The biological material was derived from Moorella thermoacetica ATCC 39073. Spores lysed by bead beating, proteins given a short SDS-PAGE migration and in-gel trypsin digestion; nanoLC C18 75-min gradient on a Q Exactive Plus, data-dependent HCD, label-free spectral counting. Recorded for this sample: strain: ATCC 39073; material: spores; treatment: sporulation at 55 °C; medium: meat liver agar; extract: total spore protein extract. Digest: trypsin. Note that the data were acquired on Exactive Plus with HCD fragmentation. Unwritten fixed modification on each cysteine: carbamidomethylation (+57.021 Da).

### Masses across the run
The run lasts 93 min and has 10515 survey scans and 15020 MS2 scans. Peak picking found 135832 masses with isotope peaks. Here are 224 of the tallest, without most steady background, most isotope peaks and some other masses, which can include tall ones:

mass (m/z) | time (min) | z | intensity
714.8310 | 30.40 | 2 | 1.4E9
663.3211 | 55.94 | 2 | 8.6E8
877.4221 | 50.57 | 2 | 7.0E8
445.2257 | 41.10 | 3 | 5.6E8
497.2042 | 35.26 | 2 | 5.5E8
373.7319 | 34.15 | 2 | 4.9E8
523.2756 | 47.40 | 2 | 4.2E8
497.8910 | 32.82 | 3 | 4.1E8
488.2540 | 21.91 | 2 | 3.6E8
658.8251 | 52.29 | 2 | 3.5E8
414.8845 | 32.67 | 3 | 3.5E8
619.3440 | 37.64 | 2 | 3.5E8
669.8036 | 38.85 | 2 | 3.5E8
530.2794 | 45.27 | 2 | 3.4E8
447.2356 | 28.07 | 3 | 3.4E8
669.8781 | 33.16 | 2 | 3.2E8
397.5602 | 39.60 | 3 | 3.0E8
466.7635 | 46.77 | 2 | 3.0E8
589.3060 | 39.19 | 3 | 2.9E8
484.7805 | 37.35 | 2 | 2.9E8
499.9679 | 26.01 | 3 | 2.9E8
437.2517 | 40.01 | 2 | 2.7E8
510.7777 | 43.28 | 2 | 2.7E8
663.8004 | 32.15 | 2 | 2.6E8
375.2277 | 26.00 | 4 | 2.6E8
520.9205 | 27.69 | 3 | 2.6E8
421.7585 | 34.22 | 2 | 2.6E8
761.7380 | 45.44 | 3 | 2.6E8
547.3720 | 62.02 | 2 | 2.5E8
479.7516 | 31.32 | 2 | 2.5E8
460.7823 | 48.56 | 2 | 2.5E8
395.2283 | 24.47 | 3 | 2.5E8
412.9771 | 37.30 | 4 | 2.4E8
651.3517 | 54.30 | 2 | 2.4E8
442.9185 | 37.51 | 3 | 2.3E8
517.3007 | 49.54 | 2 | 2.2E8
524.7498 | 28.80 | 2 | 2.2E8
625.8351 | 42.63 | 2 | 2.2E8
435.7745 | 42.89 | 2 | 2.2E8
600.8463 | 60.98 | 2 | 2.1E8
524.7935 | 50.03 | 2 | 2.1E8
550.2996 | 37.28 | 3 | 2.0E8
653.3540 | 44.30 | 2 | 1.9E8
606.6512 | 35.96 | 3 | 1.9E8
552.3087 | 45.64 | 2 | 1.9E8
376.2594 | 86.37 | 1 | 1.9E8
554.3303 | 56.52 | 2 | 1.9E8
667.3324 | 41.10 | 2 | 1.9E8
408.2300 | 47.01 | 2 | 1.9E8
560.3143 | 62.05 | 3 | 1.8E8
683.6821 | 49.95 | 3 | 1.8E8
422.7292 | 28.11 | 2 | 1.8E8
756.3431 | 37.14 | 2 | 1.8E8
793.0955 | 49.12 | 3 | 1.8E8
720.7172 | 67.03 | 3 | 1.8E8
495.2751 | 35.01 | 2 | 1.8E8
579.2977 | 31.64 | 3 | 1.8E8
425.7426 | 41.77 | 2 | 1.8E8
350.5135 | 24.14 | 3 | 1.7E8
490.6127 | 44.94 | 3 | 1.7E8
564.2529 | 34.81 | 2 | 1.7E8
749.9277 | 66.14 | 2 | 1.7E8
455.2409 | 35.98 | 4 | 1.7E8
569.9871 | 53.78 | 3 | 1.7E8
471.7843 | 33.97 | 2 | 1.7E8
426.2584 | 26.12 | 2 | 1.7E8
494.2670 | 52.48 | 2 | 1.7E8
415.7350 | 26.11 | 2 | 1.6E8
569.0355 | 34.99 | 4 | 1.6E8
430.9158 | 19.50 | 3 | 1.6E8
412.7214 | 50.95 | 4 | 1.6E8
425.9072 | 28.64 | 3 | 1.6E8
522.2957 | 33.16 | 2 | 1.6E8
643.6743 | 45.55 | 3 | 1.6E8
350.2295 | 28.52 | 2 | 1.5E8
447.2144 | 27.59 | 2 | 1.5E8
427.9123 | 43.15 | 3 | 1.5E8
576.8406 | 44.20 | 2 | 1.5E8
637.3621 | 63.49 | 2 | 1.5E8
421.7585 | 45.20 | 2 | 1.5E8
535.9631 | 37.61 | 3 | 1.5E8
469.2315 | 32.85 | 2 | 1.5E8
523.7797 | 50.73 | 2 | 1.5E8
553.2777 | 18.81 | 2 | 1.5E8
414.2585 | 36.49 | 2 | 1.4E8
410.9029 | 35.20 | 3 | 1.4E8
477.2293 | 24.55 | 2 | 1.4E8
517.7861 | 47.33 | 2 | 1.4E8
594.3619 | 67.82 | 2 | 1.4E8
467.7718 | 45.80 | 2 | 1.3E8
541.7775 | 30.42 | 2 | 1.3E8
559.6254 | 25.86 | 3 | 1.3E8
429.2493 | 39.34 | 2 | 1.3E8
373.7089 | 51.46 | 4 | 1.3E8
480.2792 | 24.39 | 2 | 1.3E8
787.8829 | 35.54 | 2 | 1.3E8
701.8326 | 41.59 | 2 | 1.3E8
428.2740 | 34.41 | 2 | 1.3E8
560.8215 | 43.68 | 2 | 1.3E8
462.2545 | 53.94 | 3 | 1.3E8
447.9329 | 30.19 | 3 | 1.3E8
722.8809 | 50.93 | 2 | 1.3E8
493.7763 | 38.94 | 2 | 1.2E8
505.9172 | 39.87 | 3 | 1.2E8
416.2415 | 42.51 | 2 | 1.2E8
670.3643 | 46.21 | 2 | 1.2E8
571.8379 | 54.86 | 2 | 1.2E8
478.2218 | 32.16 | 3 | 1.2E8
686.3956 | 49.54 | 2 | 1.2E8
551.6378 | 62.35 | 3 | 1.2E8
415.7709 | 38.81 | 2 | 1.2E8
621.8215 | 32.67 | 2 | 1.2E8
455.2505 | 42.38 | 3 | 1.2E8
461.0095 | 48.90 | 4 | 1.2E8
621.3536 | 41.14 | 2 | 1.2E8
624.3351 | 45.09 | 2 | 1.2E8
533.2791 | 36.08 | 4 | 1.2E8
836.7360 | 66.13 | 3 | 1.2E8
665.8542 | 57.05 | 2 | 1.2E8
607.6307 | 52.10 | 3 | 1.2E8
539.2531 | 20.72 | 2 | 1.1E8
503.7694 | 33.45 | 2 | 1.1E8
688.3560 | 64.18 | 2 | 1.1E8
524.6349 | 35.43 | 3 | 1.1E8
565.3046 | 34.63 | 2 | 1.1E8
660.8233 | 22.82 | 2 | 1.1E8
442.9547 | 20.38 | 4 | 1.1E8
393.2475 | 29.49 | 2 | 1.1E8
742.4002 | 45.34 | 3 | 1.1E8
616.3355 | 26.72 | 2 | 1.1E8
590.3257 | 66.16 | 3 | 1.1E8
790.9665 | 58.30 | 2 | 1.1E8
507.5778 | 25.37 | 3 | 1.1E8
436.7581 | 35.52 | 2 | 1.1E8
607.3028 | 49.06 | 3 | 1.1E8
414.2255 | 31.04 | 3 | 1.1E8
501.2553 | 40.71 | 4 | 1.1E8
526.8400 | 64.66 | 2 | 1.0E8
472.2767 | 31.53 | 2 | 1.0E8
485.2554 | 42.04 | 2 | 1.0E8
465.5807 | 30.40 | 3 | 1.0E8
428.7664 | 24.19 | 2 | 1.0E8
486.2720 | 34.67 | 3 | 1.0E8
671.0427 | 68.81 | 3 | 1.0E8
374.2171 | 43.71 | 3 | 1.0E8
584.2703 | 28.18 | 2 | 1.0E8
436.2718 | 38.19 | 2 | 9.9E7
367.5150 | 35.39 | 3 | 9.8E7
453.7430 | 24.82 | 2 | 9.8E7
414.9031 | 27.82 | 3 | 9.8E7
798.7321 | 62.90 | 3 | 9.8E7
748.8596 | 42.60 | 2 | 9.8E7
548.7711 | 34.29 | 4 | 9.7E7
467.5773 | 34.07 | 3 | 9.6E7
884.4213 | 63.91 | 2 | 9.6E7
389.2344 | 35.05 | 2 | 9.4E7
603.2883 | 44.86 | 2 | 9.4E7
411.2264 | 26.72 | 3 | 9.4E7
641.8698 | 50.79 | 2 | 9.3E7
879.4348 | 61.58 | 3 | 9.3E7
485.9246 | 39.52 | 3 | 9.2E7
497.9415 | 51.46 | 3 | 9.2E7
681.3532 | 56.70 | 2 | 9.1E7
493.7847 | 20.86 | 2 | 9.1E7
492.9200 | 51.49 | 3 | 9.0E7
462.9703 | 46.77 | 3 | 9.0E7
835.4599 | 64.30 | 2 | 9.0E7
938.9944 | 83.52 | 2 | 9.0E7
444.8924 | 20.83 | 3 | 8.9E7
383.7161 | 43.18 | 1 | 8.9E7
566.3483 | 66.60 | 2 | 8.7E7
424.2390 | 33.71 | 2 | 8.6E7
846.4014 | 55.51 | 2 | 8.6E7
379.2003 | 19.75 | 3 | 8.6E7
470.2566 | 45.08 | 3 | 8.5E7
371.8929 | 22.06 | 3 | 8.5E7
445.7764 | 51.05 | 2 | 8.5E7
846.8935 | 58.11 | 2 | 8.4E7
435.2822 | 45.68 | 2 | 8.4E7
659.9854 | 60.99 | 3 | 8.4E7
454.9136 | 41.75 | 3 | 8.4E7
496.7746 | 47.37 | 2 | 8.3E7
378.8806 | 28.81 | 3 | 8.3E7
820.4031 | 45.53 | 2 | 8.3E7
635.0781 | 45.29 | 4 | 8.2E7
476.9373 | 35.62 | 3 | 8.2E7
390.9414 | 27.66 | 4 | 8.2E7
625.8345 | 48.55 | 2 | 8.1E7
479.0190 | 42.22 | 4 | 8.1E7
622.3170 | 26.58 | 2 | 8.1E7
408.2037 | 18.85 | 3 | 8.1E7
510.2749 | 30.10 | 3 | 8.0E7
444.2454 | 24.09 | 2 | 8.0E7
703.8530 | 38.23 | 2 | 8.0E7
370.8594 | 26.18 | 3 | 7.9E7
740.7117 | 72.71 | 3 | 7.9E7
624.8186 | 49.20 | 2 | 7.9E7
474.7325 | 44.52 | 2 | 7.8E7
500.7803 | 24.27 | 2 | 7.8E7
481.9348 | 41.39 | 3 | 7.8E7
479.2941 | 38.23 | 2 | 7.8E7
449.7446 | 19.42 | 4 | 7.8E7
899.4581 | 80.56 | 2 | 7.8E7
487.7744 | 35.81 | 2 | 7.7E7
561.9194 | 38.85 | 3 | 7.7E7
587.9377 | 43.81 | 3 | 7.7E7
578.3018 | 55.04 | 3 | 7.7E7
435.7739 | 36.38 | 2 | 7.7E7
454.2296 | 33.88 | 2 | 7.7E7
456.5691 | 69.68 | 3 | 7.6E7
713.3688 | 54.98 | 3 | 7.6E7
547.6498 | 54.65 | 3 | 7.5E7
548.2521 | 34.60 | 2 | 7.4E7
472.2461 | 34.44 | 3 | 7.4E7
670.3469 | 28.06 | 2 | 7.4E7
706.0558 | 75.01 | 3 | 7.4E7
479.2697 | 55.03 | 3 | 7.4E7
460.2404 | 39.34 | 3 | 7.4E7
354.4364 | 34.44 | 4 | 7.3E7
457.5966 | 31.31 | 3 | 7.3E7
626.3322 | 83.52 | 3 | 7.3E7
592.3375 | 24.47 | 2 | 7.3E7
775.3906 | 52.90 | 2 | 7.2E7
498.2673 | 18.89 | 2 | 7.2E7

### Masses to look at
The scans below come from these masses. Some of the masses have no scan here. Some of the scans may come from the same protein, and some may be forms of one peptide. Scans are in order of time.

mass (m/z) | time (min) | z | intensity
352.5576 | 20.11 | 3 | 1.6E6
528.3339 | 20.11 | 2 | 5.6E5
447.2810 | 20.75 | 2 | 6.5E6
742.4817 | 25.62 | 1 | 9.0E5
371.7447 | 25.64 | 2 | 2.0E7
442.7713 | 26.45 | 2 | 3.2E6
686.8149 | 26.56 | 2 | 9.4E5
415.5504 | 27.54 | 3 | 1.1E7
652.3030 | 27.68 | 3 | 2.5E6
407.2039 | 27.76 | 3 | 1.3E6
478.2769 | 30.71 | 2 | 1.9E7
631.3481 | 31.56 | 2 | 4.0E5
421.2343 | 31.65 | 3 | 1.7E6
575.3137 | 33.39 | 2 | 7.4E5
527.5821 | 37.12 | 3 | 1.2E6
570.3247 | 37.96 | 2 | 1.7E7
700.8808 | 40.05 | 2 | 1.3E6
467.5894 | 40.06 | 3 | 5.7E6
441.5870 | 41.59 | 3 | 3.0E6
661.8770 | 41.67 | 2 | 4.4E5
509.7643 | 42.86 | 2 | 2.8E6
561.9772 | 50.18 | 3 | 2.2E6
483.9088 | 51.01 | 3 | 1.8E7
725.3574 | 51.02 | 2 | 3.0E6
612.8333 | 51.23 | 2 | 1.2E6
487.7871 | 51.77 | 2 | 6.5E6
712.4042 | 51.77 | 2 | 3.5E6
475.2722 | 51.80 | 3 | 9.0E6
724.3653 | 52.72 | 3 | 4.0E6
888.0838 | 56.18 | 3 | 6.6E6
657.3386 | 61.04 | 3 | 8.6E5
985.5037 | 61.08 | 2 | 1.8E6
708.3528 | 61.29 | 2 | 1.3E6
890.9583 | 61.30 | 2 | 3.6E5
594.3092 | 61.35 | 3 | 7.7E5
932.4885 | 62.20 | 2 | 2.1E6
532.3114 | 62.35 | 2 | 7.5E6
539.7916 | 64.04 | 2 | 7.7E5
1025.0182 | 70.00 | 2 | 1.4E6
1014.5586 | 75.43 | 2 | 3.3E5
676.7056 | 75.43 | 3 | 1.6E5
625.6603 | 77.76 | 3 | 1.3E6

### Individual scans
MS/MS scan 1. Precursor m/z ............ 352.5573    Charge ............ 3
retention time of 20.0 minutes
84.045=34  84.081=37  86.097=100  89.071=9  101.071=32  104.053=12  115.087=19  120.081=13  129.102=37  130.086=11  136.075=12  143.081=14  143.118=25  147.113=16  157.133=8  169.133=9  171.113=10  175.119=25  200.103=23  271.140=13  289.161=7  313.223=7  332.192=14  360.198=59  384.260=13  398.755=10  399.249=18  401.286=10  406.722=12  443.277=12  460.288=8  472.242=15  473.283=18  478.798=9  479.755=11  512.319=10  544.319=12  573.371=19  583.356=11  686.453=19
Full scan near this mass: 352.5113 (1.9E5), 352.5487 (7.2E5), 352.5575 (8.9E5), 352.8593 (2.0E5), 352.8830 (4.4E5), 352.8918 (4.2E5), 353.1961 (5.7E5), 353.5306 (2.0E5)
What each peak is:
immonium Q-NH3 84.045
immonium K-NH3 84.081
immonium L/I 86.097
immonium Q 101.071
y(1)-H2O 129.102
y(1)-NH3 130.086
a(2) 143.118
y(1) 147.113
b(2) 171.113
internal AAQ 271.140
y(3) 332.192
y(7)-NH3++ 399.249
y(8)++ 443.277
y(4) 460.288
y(9)++ 478.798
y(5) 573.371
y(6) 686.453
Hits:
- VAAQILKGQK, 99%
Source protein: 3-isopropylmalate dehydratase large subunit (leuC, Q2RG98)
Probably co-isolated: KAIAQAIANR, 3+, precursor 352.55. Ions: y(1) 175.119, y(2) 289.161, b(3) 313.223, y(3) 360.198, b(4) 384.260, y(4) 473.283, b(5) 512.319, y(5) 544.319, b(6) 583.356

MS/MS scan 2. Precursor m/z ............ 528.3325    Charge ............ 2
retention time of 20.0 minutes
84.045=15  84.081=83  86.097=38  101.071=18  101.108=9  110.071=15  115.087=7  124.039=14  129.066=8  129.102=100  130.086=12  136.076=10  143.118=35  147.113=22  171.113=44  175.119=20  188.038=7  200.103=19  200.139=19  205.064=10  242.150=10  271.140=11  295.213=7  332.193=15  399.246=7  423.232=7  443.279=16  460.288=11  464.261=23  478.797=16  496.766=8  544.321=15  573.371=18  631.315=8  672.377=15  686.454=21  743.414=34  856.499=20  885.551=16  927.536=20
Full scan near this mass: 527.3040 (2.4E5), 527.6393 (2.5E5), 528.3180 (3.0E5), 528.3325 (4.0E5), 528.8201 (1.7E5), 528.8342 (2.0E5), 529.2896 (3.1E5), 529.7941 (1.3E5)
Same neutral mass as scan 1, in a different charge state and at about the same time. Recurring here: that scan's b(2), y(1), y(3), y(4), y(5), y(6), y(8)++ and y(9)++.
What each peak is:
immonium Q-NH3 84.045
immonium K-NH3 84.081
immonium L/I 86.097
immonium Q 101.071
immonium K 101.108
y(1)-H2O 129.102
y(1)-NH3 130.086
a(2) 143.118
y(1) 147.113
b(2) 171.113
b(3) 242.150
internal AAQ 271.140
y(3) 332.193
y(7)-NH3++ 399.246
y(8)++ 443.279
y(4) 460.288
y(9)++ 478.797
y(5) 573.371
y(6) 686.454
y(8) 885.551
Hits:
- VAAQILKGQK, 99%
Source protein: 3-isopropylmalate dehydratase large subunit (leuC, Q2RG98)
Probably co-isolated: KAIAQAIANR, 2+, precursor 528.32. Ions: y(1) 175.119, b(2) 200.139, y(5) 544.321, y(6) 672.377, y(7) 743.414, y(8) 856.499, y(9) 927.536

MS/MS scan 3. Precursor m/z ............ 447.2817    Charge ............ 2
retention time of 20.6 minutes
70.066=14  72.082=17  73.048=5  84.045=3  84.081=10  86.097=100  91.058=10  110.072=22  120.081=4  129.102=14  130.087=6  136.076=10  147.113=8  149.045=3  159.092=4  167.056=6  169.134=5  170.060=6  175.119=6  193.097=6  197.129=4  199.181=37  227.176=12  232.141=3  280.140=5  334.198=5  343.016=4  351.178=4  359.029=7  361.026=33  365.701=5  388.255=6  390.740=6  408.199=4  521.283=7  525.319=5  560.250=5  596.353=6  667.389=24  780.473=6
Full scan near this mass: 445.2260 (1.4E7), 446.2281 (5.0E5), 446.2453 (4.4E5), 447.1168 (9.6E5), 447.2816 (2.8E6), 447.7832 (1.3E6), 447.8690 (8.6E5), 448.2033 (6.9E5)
What each peak is:
immonium K-NH3 84.081
immonium L/I 86.097
immonium H 110.072
y(1)-H2O 129.102
y(1)-NH3 130.087
y(1) 147.113
a(2) 199.181
b(2) 227.176
internal AAH 280.140
y(7)++ 334.198
internal AAHA 351.178
y(4) 388.255
y(8)++ 390.740
y(5) 525.319
y(6) 596.353
y(7) 667.389
y(8) 780.473
Hits:
- ILAAHAGLK, 99%
Source protein: 3-isopropylmalate dehydratase large subunit (leuC, Q2RG98)

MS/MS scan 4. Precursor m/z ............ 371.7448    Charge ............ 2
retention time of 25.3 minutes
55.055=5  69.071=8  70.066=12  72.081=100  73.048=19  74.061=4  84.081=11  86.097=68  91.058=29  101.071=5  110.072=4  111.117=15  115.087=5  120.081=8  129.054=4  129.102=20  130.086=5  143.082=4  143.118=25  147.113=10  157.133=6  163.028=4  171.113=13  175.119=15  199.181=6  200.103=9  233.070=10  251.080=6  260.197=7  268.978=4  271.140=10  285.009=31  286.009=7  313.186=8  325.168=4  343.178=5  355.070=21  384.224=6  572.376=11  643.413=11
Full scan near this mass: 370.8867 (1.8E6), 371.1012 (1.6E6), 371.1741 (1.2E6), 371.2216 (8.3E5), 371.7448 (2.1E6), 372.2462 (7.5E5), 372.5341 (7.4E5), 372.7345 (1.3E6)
Compared with scan 1, the neutral mass is about 313.18 Da lighter. Recurring here: scan 1's b(2) and y(1). Shifted by that mass: scan 1's y(5) to 260.197 (y(2) here).
What each peak is:
immonium V 72.081
immonium K-NH3 84.081
immonium L/I 86.097
immonium Q 101.071
internal AA-CO 115.087
y(1)-H2O 129.102
y(1)-NH3 130.086
internal AA 143.082
a(2) 143.118
y(1) 147.113
b(2) 171.113
internal AQ 200.103
y(2) 260.197
internal AAQ 271.140
internal AQI 313.186
internal AAQI 384.224
y(5) 572.376
y(6) 643.413
Hits:
- VAAQILK, 95%
Source protein: 3-isopropylmalate dehydratase large subunit (leuC, Q2RG98)

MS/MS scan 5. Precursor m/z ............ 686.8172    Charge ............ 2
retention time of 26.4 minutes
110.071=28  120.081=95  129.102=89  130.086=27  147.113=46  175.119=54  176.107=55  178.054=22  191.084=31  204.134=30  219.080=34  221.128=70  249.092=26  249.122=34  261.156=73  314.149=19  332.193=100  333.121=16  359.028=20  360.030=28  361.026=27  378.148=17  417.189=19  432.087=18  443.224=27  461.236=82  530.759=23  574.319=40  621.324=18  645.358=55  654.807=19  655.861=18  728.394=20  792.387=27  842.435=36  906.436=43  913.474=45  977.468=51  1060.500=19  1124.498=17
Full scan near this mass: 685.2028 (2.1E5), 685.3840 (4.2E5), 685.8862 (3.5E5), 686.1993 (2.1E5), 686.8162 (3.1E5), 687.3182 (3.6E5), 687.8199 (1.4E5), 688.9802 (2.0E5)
What each peak is:
immonium F 120.081
y(1)-H2O 129.102
y(1)-NH3 130.086
y(1) 147.113
internal M[Oxidation]A-CO 191.084
y(2) 204.134
internal M[Oxidation]A 219.080
a(2) 221.128
internal TM[Oxidation] 249.092
b(2) 249.122
y(3) 261.156
y(4) 332.193
internal M[Oxidation]AN 333.121
b(3)-H2O 378.148
y(5)-H2O 443.224
y(5) 461.236
y(6) 574.319
y(7) 645.358
y(8)-CH4SO 728.394
y(8) 792.387
y(9)-CH4SO 842.435
y(9) 906.436
y(10)-CH4SO 913.474
y(10) 977.468
y(11) 1124.498
Hits:
- FTM[Oxidation]ANM[Oxidation]AIEAGGK, 99%
Source protein: 3-isopropylmalate dehydratase large subunit (leuC, Q2RG98)

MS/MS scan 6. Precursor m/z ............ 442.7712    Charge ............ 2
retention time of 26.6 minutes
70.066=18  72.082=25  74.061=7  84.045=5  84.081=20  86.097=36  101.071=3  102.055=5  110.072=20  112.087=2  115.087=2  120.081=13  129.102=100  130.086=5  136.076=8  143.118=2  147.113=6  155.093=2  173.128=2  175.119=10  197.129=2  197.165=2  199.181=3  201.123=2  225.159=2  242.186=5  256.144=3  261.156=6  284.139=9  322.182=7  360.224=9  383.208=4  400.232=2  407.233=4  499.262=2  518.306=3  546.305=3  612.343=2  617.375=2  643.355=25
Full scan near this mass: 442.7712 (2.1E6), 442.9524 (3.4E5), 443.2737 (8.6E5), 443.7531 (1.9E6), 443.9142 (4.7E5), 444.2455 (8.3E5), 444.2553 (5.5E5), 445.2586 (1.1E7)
What each peak is:
immonium P 70.066
immonium V 72.082
immonium K-NH3 84.081
immonium L/I 86.097
y(1)-H2O 129.102
y(1)-NH3 130.086
y(1) 147.113
b(2)-NH3 225.159
b(2) 242.186
y(3) 261.156
y(6)++ 322.182
y(4) 360.224
internal PWV 383.208
y(5) 546.305
y(6) 643.355
Hits:
- LKPWVGGK, 99%
Source protein: 3-isopropylmalate dehydratase large subunit (leuC, Q2RG98)

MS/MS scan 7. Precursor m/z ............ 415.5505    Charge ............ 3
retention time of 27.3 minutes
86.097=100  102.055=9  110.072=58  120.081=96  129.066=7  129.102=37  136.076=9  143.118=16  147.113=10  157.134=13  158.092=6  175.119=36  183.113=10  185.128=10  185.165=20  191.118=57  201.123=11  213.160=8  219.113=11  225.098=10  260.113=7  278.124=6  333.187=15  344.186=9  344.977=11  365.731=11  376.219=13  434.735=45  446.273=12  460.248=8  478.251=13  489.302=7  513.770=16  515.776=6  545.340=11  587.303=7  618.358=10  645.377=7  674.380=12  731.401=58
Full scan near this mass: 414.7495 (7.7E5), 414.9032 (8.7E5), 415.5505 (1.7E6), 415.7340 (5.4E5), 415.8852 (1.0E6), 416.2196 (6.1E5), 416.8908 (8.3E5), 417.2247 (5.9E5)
What each peak is:
immonium L/I 86.097
immonium E 102.055
immonium H 110.072
immonium F 120.081
y(1)-NH3 158.092
y(1) 175.119
internal LS-H2O 183.113
internal VL-CO 185.165
a(2) 191.118
internal LS 201.123
internal VL 213.160
b(2) 219.113
internal SH 225.098
y(3) 333.187
y(8)++ 434.735
y(4) 446.273
y(9)++ 478.251
y(10)++ 513.770
y(5) 545.340
y(11)++ 587.303
y(6) 674.380
y(7) 731.401
Hits:
- AFASHGEVLSAR, 99%
Source protein: RNA-binding region RNP-1 (Moth_0565, Q2RKZ4)

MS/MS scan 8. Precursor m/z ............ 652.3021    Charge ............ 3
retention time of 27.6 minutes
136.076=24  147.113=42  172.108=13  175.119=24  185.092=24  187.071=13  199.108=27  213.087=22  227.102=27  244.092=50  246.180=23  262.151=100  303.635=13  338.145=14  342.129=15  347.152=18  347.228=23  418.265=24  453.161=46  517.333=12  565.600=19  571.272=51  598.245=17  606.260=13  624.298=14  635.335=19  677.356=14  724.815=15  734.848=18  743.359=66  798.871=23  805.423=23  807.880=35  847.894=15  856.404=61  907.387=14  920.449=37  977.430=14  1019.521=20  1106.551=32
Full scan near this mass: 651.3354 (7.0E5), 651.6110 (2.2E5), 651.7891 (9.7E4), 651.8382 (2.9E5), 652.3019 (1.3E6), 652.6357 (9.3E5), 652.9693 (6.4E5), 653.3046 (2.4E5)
What each peak is: none made
Hits: not identified

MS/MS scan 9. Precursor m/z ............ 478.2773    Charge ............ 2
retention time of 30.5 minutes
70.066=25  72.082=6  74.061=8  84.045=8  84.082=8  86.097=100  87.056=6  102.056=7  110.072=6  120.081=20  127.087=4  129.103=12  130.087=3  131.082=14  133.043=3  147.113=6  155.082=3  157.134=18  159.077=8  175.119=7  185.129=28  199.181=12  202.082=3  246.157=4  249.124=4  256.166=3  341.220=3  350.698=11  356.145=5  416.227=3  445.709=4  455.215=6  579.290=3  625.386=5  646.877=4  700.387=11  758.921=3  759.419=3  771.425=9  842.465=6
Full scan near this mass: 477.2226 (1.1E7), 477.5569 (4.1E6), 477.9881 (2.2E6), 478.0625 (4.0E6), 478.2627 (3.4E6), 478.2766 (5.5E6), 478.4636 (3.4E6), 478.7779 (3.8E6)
What each peak is:
immonium P 70.066
immonium V 72.082
immonium E-H2O 84.045
immonium K-NH3 84.082
immonium L/I 86.097
immonium E 102.056
y(1)-H2O 129.103
y(1)-NH3 130.087
y(1) 147.113
a(2) 157.134
b(2) 185.129
b(3) 256.166
y(6)++ 350.698
internal PEE 356.145
internal PEEV 455.215
y(6) 700.387
y(7) 771.425
y(8) 842.465
Hits:
- IAAPEEVVK, 99%
Source protein: 3-isopropylmalate dehydratase large subunit (leuC, Q2RG98)

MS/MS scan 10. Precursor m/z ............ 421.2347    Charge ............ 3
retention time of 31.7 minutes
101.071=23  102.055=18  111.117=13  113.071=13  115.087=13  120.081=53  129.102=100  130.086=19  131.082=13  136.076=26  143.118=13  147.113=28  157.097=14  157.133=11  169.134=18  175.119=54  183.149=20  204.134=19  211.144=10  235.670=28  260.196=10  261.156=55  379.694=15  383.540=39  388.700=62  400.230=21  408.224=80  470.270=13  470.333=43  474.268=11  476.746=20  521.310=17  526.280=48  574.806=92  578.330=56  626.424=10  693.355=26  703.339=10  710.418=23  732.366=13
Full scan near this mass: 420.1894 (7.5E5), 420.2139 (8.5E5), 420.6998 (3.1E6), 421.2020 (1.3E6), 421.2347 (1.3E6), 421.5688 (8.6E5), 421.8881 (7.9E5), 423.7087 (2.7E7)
What each peak is:
immonium E 102.055
immonium Y 136.076
y(1) 175.119
a(2) 183.149
b(2) 211.144
y(9)+++ 383.540
y(7)++ 476.746
y(8)++ 526.280
y(9)++ 574.806
b(5)-NH3 578.330
b(6)-NH3 693.355
Hits:
- IPVERDTLYR, 90%
Source protein: Aminodeoxyfutalosine synthase (mqnE, Q2RHE3)

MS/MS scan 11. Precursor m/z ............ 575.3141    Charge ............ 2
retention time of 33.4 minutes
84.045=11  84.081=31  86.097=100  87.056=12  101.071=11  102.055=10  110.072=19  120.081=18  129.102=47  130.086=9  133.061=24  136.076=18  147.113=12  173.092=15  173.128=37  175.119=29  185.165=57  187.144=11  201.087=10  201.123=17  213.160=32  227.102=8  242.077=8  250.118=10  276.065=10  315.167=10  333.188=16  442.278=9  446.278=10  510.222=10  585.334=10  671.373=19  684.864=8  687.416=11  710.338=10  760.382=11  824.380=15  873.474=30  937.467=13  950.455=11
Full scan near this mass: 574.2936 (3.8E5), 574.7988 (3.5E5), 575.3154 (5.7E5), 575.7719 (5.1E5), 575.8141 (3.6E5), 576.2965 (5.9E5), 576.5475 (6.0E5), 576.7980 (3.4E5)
What each peak is:
immonium E-H2O 84.045
immonium K-NH3 84.081
immonium L/I 86.097
immonium N 87.056
immonium E 102.055
y(1)-H2O 129.102
y(1)-NH3 130.086
y(1) 147.113
a(2) 185.165
b(2) 213.160
internal INS 315.167
y(4) 510.222
y(6) 710.338
y(7)-CH4SO 760.382
y(7) 824.380
y(8) 937.467
Hits:
- VIINSISM[Oxidation]EK, 50%
- VLINSISM[Oxidation]EK, 50%
Source protein: 5-methyltetrahydrofolate--homocysteine S-methyltransferase (Moth_1318, Q2RIV8)

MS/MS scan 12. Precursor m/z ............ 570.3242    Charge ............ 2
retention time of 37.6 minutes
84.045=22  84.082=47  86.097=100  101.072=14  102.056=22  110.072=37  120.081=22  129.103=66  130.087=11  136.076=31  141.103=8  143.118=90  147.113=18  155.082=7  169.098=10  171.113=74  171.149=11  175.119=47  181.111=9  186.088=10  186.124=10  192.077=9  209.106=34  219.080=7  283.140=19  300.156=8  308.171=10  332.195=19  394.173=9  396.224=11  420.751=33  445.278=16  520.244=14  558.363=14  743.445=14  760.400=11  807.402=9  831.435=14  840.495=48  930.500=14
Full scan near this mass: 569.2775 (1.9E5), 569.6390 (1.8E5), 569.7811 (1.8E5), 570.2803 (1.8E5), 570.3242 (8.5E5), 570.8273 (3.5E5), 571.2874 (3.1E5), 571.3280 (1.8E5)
What each peak is:
immonium E-H2O 84.045
immonium K-NH3 84.082
immonium L/I 86.097
immonium Q 101.072
immonium E 102.056
y(1)-H2O 129.103
y(1)-NH3 130.087
a(2) 143.118
y(1) 147.113
internal PG 155.082
b(2) 171.113
internal GQ 186.088
internal PGQ 283.140
b(3) 300.156
y(3) 332.195
internal PGQL 396.224
y(8)++ 420.751
y(4) 445.278
y(5) 558.363
y(7) 743.445
y(8) 840.495
Hits:
- AVEPGQLINAK, 99%
Source protein: 3-isopropylmalate dehydratase large subunit (leuC, Q2RG98)

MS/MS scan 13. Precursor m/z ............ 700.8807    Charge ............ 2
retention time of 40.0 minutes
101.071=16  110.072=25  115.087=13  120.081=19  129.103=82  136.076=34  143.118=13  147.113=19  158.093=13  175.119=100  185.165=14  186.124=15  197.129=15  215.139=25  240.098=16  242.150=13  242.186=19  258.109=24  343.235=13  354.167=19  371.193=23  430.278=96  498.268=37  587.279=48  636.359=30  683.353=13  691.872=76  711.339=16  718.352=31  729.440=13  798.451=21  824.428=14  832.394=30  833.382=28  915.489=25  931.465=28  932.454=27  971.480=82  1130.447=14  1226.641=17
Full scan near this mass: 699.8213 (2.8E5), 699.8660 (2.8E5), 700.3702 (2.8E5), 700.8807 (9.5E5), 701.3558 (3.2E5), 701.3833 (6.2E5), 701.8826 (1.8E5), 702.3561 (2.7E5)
What each peak is:
y(1)-NH3 158.093
y(1) 175.119
a(2) 215.139
internal GELA 371.193
y(4) 430.278
y(12)++ 636.359
parent-H2O++ 691.872
y(9) 915.489
b(9) 971.480
b(12) 1226.641
Hits:
- ELSRGELADIAAR, 90%
Source protein: Aminodeoxyfutalosine synthase (mqnE, Q2RHE3)

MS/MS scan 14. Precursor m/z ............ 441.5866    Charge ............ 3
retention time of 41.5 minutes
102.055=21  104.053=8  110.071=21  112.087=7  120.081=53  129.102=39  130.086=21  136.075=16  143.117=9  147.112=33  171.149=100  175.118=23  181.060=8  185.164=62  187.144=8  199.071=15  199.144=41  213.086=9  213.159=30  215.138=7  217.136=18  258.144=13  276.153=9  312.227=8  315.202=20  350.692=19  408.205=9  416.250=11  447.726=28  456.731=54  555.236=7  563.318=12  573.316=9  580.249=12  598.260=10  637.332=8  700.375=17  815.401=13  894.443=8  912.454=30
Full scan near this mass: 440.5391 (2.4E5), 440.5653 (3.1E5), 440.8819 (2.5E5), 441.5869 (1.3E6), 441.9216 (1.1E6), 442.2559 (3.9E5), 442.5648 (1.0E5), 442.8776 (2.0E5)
What each peak is:
immonium H 110.071
immonium F 120.081
y(1)-H2O 129.102
y(1)-NH3 130.086
y(1) 147.112
a(2) 171.149
internal VL-CO 185.164
b(2) 199.144
internal PD 213.086
internal VL 213.159
b(3) 312.227
y(3) 315.202
y(6)++ 350.692
y(7)++ 408.205
y(4) 416.250
y(8)-H2O++ 447.726
y(8)++ 456.731
y(5) 563.318
internal PDHFT 598.260
y(6) 700.375
y(7) 815.401
y(8)-H2O 894.443
y(8) 912.454
Hits:
- VVLVPDHFTPAK, 99%
Source protein: 3-isopropylmalate dehydratase large subunit (leuC, Q2RG98)

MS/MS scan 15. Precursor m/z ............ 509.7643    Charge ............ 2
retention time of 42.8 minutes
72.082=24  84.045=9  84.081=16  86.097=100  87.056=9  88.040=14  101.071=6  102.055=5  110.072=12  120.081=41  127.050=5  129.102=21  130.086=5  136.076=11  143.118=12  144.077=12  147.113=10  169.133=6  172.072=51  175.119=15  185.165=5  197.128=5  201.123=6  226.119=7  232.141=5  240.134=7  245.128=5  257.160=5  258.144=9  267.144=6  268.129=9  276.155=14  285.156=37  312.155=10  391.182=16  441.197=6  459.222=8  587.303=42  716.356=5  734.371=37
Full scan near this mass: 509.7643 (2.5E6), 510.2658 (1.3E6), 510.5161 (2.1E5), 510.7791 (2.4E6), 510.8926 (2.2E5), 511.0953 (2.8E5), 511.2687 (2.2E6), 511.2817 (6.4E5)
What each peak is:
immonium V 72.082
immonium E-H2O 84.045
immonium K-NH3 84.081
immonium L/I 86.097
a(1) 87.056
immonium D 88.040
immonium E 102.055
immonium F 120.081
y(1)-H2O 129.102
y(1)-NH3 130.086
a(2) 144.077
y(1) 147.113
internal PV-CO 169.133
b(2) 172.072
internal PV 197.128
internal FP 245.128
a(3) 257.160
y(2)-H2O 258.144
b(3)-H2O 267.144
b(3)-NH3 268.129
y(2) 276.155
b(3) 285.156
internal PVD 312.155
y(3) 391.182
internal PVDE 441.197
internal FPVD 459.222
y(5) 587.303
y(6)-H2O 716.356
y(6) 734.371
Hits:
- NGIFPVDEK, 99%
Source protein: 3-isopropylmalate dehydratase large subunit (leuC, Q2RG98)

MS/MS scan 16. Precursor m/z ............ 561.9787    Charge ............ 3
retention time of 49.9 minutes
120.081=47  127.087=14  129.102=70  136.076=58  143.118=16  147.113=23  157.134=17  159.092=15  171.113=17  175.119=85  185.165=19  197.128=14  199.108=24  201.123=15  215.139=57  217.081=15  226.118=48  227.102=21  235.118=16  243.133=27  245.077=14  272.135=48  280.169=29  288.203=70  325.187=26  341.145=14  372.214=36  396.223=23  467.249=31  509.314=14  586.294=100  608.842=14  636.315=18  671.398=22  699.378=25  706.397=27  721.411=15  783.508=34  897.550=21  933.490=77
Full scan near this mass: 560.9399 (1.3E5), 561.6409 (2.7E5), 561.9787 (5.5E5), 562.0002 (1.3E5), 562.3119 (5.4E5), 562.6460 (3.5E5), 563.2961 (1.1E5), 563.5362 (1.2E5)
What each peak is:
y(1) 175.119
a(2) 215.139
b(2) 243.133
internal PQV 325.187
internal PEN 341.145
internal PQVA 396.223
y(8)++ 467.249
y(5) 586.294
y(11)++ 608.842
y(6) 699.378
y(8) 933.490
Hits:
- IEPQVALPHLPENAR, 90%
Source protein: 3-isopropylmalate dehydratase large subunit (leuC, Q2RG98)

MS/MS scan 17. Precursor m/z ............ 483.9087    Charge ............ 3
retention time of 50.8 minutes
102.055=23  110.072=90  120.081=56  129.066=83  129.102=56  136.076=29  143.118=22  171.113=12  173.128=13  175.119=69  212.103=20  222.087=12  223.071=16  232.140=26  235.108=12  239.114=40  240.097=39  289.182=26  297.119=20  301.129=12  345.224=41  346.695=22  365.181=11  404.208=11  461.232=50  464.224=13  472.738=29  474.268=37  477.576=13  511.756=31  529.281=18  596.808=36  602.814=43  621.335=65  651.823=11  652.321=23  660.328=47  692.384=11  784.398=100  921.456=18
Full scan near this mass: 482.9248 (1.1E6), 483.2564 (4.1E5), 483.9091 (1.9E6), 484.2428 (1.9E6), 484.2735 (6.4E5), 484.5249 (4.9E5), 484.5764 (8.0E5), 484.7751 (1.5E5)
What each peak is:
a(1) 102.055
immonium H 110.072
immonium F 120.081
immonium Y 136.076
internal GL-CO 143.118
internal GL 171.113
y(1) 175.119
y(2) 232.140
internal TH 239.114
b(2)-H2O 240.097
b(3)-H2O 297.119
internal HY 301.129
y(3) 345.224
y(7)++ 461.232
y(4) 474.268
y(8)++ 511.756
y(10)++ 596.808
y(5) 621.335
y(11)-NH3++ 652.321
y(6) 784.398
y(7) 921.456
Hits:
- EQGLTHYFEIGR, 99%
Source protein: 3-isopropylmalate dehydratase large subunit (leuC, Q2RG98)

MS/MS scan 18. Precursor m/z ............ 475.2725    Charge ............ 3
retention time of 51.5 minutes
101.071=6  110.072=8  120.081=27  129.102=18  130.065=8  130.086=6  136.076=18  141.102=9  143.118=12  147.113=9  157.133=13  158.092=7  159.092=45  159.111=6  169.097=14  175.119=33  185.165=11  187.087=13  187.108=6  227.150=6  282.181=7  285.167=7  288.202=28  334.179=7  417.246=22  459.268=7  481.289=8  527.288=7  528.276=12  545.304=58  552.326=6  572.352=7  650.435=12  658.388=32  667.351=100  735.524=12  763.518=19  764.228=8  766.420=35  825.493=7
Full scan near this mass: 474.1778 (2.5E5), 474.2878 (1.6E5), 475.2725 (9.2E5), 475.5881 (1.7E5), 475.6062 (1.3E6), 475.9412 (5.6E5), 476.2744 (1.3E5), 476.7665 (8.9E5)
What each peak is:
a(2) 101.071
y(1)-NH3 158.092
y(1) 175.119
b(3) 285.167
y(2) 288.202
b(7)++ 334.179
y(3) 417.246
b(5) 481.289
y(4)-H2O 527.288
y(4)-NH3 528.276
y(4) 545.304
b(6) 552.326
y(5) 658.388
b(7) 667.351
b(8) 766.420
Hits:
- AGRPVADVLQELR, 99%
Source protein: Aminodeoxyfutalosine synthase (mqnE, Q2RHE3)

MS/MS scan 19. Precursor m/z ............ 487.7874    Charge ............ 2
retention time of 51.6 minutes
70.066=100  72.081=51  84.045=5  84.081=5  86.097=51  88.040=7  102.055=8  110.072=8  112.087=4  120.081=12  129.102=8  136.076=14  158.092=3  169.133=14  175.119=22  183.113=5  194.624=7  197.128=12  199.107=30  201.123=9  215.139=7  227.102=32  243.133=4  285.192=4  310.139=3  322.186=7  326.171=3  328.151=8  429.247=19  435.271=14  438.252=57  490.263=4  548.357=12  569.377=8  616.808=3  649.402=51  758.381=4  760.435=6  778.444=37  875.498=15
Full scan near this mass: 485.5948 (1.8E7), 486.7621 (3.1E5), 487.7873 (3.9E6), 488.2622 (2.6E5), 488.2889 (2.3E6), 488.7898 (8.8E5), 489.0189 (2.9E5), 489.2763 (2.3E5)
What each peak is:
immonium P 70.066
immonium V 72.081
immonium E-H2O 84.045
immonium L/I 86.097
immonium E 102.055
immonium R-NH3 112.087
immonium F 120.081
y(1)-NH3 158.092
a(2) 169.133
y(1) 175.119
b(2) 197.128
internal PE-CO 199.107
internal TI 215.139
internal PE 227.102
internal PET-H2O 310.139
y(2) 322.186
b(3) 326.171
internal PET 328.151
y(7)-H2O++ 429.247
y(3) 435.271
y(7)++ 438.252
y(4) 548.357
y(5) 649.402
y(6)-H2O 760.435
y(6) 778.444
y(7) 875.498
Hits:
- VPETILFR, 99%
Source protein: 3-isopropylmalate dehydratase large subunit (leuC, Q2RG98)

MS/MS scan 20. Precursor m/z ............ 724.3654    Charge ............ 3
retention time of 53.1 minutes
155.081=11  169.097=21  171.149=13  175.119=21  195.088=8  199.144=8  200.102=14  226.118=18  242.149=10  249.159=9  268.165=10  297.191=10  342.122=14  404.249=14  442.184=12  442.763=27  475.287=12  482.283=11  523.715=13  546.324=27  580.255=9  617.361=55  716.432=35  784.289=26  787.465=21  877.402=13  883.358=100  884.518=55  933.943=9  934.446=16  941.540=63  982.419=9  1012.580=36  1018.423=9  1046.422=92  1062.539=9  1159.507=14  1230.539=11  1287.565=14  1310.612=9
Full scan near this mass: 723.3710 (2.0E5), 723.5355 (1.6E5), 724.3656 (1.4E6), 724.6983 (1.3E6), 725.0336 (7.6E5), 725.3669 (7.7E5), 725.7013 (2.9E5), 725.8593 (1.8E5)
What each peak is:
internal GP 155.081
internal PA 169.097
internal GH 195.088
internal AGP 226.118
internal LAG 242.149
internal PAV 268.165
b(3) 342.122
y(4) 404.249
b(8)++ 442.184
y(10)++ 442.763
y(5) 475.287
b(9)++ 523.715
y(6) 546.324
b(10)++ 580.255
y(7) 617.361
y(8) 716.432
b(7) 784.289
y(9) 787.465
b(8) 883.358
y(10) 884.518
y(11) 941.540
b(9)-CH4SO 982.419
y(12) 1012.580
a(9) 1018.423
b(9) 1046.422
b(10) 1159.507
b(11) 1230.539
b(12) 1287.565
Hits:
- M[Oxidation]GHPESEVYLAGPAVAAASAVK, 99%
Source protein: 3-isopropylmalate dehydratase large subunit (leuC, Q2RG98)

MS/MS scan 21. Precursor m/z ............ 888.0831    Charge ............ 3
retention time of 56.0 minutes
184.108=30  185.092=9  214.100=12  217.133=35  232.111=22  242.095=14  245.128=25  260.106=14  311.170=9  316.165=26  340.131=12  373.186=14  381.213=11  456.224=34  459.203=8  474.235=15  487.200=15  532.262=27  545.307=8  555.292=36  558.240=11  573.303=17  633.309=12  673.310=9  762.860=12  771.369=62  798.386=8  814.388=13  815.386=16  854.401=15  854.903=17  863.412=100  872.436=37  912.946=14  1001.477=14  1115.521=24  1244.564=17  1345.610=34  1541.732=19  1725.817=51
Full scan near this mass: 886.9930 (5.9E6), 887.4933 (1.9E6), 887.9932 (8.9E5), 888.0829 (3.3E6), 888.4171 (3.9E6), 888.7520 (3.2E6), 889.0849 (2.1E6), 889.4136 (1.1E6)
What each peak is: none made
Hits: unknown

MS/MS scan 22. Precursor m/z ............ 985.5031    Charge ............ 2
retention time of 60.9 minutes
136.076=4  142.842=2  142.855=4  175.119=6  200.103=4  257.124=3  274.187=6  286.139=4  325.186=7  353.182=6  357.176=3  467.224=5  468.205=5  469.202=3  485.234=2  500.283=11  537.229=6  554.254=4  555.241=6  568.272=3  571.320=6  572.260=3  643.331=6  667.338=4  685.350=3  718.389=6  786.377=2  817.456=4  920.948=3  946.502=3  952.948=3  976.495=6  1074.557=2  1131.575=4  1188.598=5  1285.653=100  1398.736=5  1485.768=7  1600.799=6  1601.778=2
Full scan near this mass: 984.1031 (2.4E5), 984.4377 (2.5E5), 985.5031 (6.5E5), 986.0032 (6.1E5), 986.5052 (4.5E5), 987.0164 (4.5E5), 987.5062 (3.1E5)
What each peak is:
y(1) 175.119
b(2) 200.103
b(3) 257.124
y(2) 274.187
internal GLD 286.139
internal LPGG 325.186
b(4)-NH3 353.182
internal AGLD 357.176
b(5)-H2O 467.224
b(5)-NH3 468.205
internal PGGGAE 469.202
b(5) 485.234
y(4) 500.283
b(6)-H2O 554.254
b(6)-NH3 555.241
y(5) 571.320
y(13)++ 643.331
b(7)-H2O 667.338
b(7) 685.350
y(6) 718.389
y(7) 817.456
y(8) 946.502
parent-H2O++ 976.495
y(10) 1074.557
y(11) 1131.575
y(12) 1188.598
y(13) 1285.653
y(14) 1398.736
y(15) 1485.768
y(16) 1600.799
Hits:
- QAGLDSLPGGGAEVFAPEVR, 99%
Source protein: Aminodeoxyfutalosine synthase (mqnE, Q2RHE3)

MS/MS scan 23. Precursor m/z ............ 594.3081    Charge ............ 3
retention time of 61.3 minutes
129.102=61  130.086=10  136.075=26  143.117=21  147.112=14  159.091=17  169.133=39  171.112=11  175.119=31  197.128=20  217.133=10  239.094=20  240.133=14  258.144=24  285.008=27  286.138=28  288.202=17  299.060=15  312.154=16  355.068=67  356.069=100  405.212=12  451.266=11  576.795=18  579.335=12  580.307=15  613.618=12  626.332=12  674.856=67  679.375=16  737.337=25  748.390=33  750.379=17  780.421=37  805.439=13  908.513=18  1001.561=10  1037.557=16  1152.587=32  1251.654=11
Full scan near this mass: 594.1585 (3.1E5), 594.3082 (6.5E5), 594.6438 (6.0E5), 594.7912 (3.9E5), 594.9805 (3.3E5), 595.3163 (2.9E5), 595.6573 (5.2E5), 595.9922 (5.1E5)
What each peak is:
immonium Y 136.075
internal GI-CO 143.117
internal PV-CO 169.133
internal GI 171.112
y(1) 175.119
internal PV 197.128
a(3) 258.144
b(3) 286.138
y(2) 288.202
internal PVD 312.154
y(3) 451.266
y(9)++ 576.795
y(4) 580.307
y(10)++ 626.332
y(11)++ 674.856
y(5) 679.375
y(12)++ 748.390
y(6) 780.421
y(7) 908.513
y(8) 1037.557
y(9) 1152.587
y(10) 1251.654
Hits:
- N[Deamidated]GIFPVDEKTVEYIR, 95%
Source protein: 3-isopropylmalate dehydratase large subunit (leuC, Q2RG98)

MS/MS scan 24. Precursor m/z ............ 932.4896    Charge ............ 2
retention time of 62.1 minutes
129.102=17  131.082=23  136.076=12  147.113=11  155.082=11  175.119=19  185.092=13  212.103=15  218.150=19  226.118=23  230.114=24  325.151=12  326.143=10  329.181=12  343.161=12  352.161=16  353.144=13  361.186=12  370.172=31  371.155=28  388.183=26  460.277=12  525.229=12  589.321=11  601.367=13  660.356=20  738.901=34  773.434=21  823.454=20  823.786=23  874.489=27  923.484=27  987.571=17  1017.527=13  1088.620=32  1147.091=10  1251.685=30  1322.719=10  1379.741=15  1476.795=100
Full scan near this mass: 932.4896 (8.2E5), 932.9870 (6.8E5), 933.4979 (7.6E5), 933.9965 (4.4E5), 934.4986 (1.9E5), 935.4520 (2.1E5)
What each peak is:
y(1)-H2O 129.102
immonium Y 136.076
y(1) 147.113
internal PG 155.082
b(2)-H2O 212.103
y(2) 218.150
internal PGA 226.118
b(2) 230.114
y(3)-H2O 329.181
b(4)-H2O 370.172
b(4)-NH3 371.155
b(4) 388.183
y(4) 460.277
b(6)-NH3 525.229
y(5) 589.321
y(6) 660.356
y(14)++ 738.901
y(7) 773.434
y(8) 874.489
parent-H2O++ 923.484
y(9) 987.571
y(10) 1088.620
y(11) 1251.685
y(12) 1322.719
y(13) 1379.741
y(14) 1476.795
Hits:
- QTGTPGAYTLTLAEIEAK, 99%
Source protein: Aminodeoxyfutalosine synthase (mqnE, Q2RHE3)

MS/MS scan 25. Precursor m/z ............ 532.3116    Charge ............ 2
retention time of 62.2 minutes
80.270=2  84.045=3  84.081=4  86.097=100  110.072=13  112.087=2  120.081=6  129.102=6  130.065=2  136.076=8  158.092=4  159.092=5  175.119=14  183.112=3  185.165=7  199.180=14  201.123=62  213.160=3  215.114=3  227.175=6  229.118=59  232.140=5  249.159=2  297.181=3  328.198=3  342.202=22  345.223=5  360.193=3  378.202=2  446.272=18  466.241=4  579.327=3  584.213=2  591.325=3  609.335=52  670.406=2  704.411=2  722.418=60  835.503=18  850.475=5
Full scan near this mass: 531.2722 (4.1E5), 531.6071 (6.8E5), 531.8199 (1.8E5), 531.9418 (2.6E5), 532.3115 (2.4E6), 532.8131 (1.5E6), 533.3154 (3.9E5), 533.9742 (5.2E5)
What each peak is:
immonium L/I 86.097
immonium R-NH3 112.087
immonium Y 136.076
y(1)-NH3 158.092
y(1) 175.119
internal LI-CO 199.180
a(2) 201.123
y(2)-NH3 215.114
internal LI 227.175
b(2) 229.118
y(2) 232.140
y(3)-NH3 328.198
b(3) 342.202
y(3) 345.223
internal LYT-H2O 360.193
internal LYT 378.202
y(4) 446.272
y(5)-H2O 591.325
y(5) 609.335
y(6)-H2O 704.411
y(6) 722.418
y(7) 835.503
Hits:
- DLILYTIGR, 99%
Source protein: 3-isopropylmalate dehydratase large subunit (leuC, Q2RG98)

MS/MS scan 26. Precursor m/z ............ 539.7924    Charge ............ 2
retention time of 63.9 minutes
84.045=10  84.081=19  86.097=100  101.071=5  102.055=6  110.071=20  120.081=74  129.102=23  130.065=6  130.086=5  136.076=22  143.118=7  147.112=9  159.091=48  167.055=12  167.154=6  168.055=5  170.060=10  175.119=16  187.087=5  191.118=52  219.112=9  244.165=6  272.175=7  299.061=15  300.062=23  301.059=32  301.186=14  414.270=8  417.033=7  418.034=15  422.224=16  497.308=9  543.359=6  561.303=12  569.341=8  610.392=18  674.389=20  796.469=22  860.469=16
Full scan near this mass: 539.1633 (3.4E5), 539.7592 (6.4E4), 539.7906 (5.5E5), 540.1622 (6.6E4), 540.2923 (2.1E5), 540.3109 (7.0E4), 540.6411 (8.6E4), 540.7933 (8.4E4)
What each peak is:
immonium K-NH3 84.081
immonium L/I 86.097
immonium F 120.081
y(1)-H2O 129.102
y(1)-NH3 130.086
y(1) 147.112
immonium W 159.091
a(2) 191.118
b(2) 219.112
y(2) 244.165
y(3) 301.186
y(4) 414.270
y(7)-NH3++ 422.224
y(5)-CH4SO 497.308
y(5) 561.303
y(6)-CH4SO 610.392
y(6) 674.389
y(7)-CH4SO 796.469
y(7) 860.469
Hits:
- AFWIM[Oxidation]IGPK, 99%
Source protein: Aminodeoxyfutalosine synthase (mqnE, Q2RHE3)

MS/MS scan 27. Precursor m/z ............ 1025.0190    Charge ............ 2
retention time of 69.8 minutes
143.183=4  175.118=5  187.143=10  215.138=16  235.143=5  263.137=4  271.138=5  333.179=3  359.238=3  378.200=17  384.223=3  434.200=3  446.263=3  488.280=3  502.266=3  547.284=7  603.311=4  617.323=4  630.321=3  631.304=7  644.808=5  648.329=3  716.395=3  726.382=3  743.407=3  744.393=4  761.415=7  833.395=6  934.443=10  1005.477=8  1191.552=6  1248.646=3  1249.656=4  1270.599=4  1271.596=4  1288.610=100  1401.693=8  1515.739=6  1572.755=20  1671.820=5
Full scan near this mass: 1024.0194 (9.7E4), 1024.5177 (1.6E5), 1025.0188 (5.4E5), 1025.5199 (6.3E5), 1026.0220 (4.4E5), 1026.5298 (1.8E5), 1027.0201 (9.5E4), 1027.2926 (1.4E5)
What each peak is:
y(1) 175.118
a(2) 187.143
b(2) 215.138
internal YV-CO 235.143
internal YV 263.137
internal VGN 271.138
y(3) 359.238
b(3) 378.200
internal VGNL 384.223
internal YVGN 434.200
y(4) 488.280
y(5) 617.323
b(6)-H2O 630.321
b(6)-NH3 631.304
y(11)++ 644.808
b(6) 648.329
b(7)-H2O 743.407
b(7)-NH3 744.393
b(7) 761.415
y(7) 833.395
y(8) 934.443
y(9) 1005.477
y(10) 1191.552
y(11)-H2O 1270.599
y(11)-H2O isotope 1271.596
y(11) 1288.610
y(12) 1401.693
y(13) 1515.739
y(14) 1572.755
y(15) 1671.820
Hits:
- TLYVGNLPWATSEEELAR, 99%
Source protein: RNA-binding region RNP-1 (Moth_0565, Q2RKZ4)

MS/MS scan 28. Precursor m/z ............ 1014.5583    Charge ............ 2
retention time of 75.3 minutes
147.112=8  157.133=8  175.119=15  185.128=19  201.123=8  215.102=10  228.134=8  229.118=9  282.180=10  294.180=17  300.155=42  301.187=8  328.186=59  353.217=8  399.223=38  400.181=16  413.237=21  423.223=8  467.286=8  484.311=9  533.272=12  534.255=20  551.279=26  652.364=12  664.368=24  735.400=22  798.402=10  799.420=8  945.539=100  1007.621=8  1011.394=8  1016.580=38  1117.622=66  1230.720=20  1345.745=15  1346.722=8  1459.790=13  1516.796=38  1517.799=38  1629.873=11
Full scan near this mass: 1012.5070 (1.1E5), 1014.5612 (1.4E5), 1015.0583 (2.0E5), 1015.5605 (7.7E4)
What each peak is:
y(1) 147.112
internal LA-CO 157.133
internal LA 185.128
internal DL-CO 201.123
b(2) 215.102
internal DL 229.118
internal APL 282.180
y(2) 294.180
internal DLA 300.155
b(3) 328.186
internal APLA 353.217
b(4) 399.223
internal LGND 400.181
internal DLAL 413.237
y(3) 423.223
y(4)-H2O 533.272
y(4)-NH3 534.255
y(4) 551.279
internal PLAIQE 652.364
y(5) 664.368
y(6) 735.400
b(8) 798.402
y(8) 945.539
y(9) 1016.580
y(10) 1117.622
y(11) 1230.720
y(12) 1345.745
b(14)-H2O 1346.722
y(13) 1459.790
y(14) 1516.796
y(14) isotope 1517.799
y(15) 1629.873
Hits:
- VDLALGNDITAPLAIQEFK, 99%
Source protein: 3-isopropylmalate dehydratase large subunit (leuC, Q2RG98)

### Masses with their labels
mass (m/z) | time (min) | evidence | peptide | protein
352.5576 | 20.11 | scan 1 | VAAQILKGQK | leuC
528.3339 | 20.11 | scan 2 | VAAQILKGQK | leuC
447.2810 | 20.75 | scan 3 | ILAAHAGLK | leuC
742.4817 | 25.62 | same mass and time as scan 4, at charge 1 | VAAQILK | leuC
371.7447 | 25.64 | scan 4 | VAAQILK | leuC
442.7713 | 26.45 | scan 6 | LKPWVGGK | leuC
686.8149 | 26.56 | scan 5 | FTM[Oxidation]ANM[Oxidation]AIEAGGK | leuC
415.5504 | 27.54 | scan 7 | AFASHGEVLSAR | RNA-binding region RNP-1 (Q2RKZ4)
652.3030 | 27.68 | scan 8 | unassigned | -
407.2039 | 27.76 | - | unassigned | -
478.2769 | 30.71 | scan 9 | IAAPEEVVK | leuC
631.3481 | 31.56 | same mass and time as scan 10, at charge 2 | IPVERDTLYR | mqnE
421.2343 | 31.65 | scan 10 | IPVERDTLYR | mqnE
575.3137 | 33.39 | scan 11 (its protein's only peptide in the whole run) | VIINSISM[Oxidation]EK (I or L uncertain) | 5-methyltetrahydrofolate--homocysteine S-methyltransferase (Q2RIV8) (rests on one peptide)
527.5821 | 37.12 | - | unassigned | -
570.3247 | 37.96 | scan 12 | AVEPGQLINAK | leuC
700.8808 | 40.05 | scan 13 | ELSRGELADIAAR | mqnE
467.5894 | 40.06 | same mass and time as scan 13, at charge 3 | ELSRGELADIAAR | mqnE
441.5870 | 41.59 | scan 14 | VVLVPDHFTPAK | leuC
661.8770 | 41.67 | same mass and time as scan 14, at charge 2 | VVLVPDHFTPAK | leuC
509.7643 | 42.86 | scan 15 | NGIFPVDEK | leuC
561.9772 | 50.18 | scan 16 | IEPQVALPHLPENAR | leuC
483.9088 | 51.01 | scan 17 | EQGLTHYFEIGR | leuC
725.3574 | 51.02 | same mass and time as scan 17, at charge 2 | EQGLTHYFEIGR | leuC
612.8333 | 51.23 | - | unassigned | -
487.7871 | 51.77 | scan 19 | VPETILFR | leuC
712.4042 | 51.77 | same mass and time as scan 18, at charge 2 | AGRPVADVLQELR | mqnE
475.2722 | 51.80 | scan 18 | AGRPVADVLQELR | mqnE
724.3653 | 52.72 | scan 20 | M[Oxidation]GHPESEVYLAGPAVAAASAVK | leuC
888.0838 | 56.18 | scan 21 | unassigned | -
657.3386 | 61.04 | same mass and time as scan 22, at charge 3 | QAGLDSLPGGGAEVFAPEVR | mqnE
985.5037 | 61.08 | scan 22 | QAGLDSLPGGGAEVFAPEVR | mqnE
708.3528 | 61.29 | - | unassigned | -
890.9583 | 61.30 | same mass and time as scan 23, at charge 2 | N[Deamidated]GIFPVDEKTVEYIR | leuC
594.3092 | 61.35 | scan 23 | N[Deamidated]GIFPVDEKTVEYIR | leuC
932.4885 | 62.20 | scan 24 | QTGTPGAYTLTLAEIEAK | mqnE
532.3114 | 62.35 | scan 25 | DLILYTIGR | leuC
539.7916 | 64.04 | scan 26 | AFWIM[Oxidation]IGPK | mqnE
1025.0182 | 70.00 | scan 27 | TLYVGNLPWATSEEELAR | RNA-binding region RNP-1 (Q2RKZ4)
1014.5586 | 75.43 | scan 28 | VDLALGNDITAPLAIQEFK | leuC
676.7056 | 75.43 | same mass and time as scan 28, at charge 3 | VDLALGNDITAPLAIQEFK | leuC
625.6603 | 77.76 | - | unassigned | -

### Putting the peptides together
- Scans 1, 2, 3, 4, 5, 6, 9, 12, 14, 15, 16, 17, 19, 20, 23, 25 and 28: 16 peptides of 3-isopropylmalate dehydratase large subunit (leuC, Q2RG98). These scans cover residues 9-47, 60-71, 88-99, 157-164, 169-185, 212-239, 268-282, 310-319, 389-410 and 413-421 of its 421 residues.
- Scans 7 and 27: 2 peptides of RNA-binding region RNP-1 (Moth_0565, Q2RKZ4). These scans cover residues 3-32 of its 81 residues.
- Scans 10, 13, 18, 22, 24 and 26: 6 peptides of Aminodeoxyfutalosine synthase (mqnE, Q2RHE3). These scans cover residues 12-24, 90-107, 165-197, 301-309 and 358-367 of its 373 residues.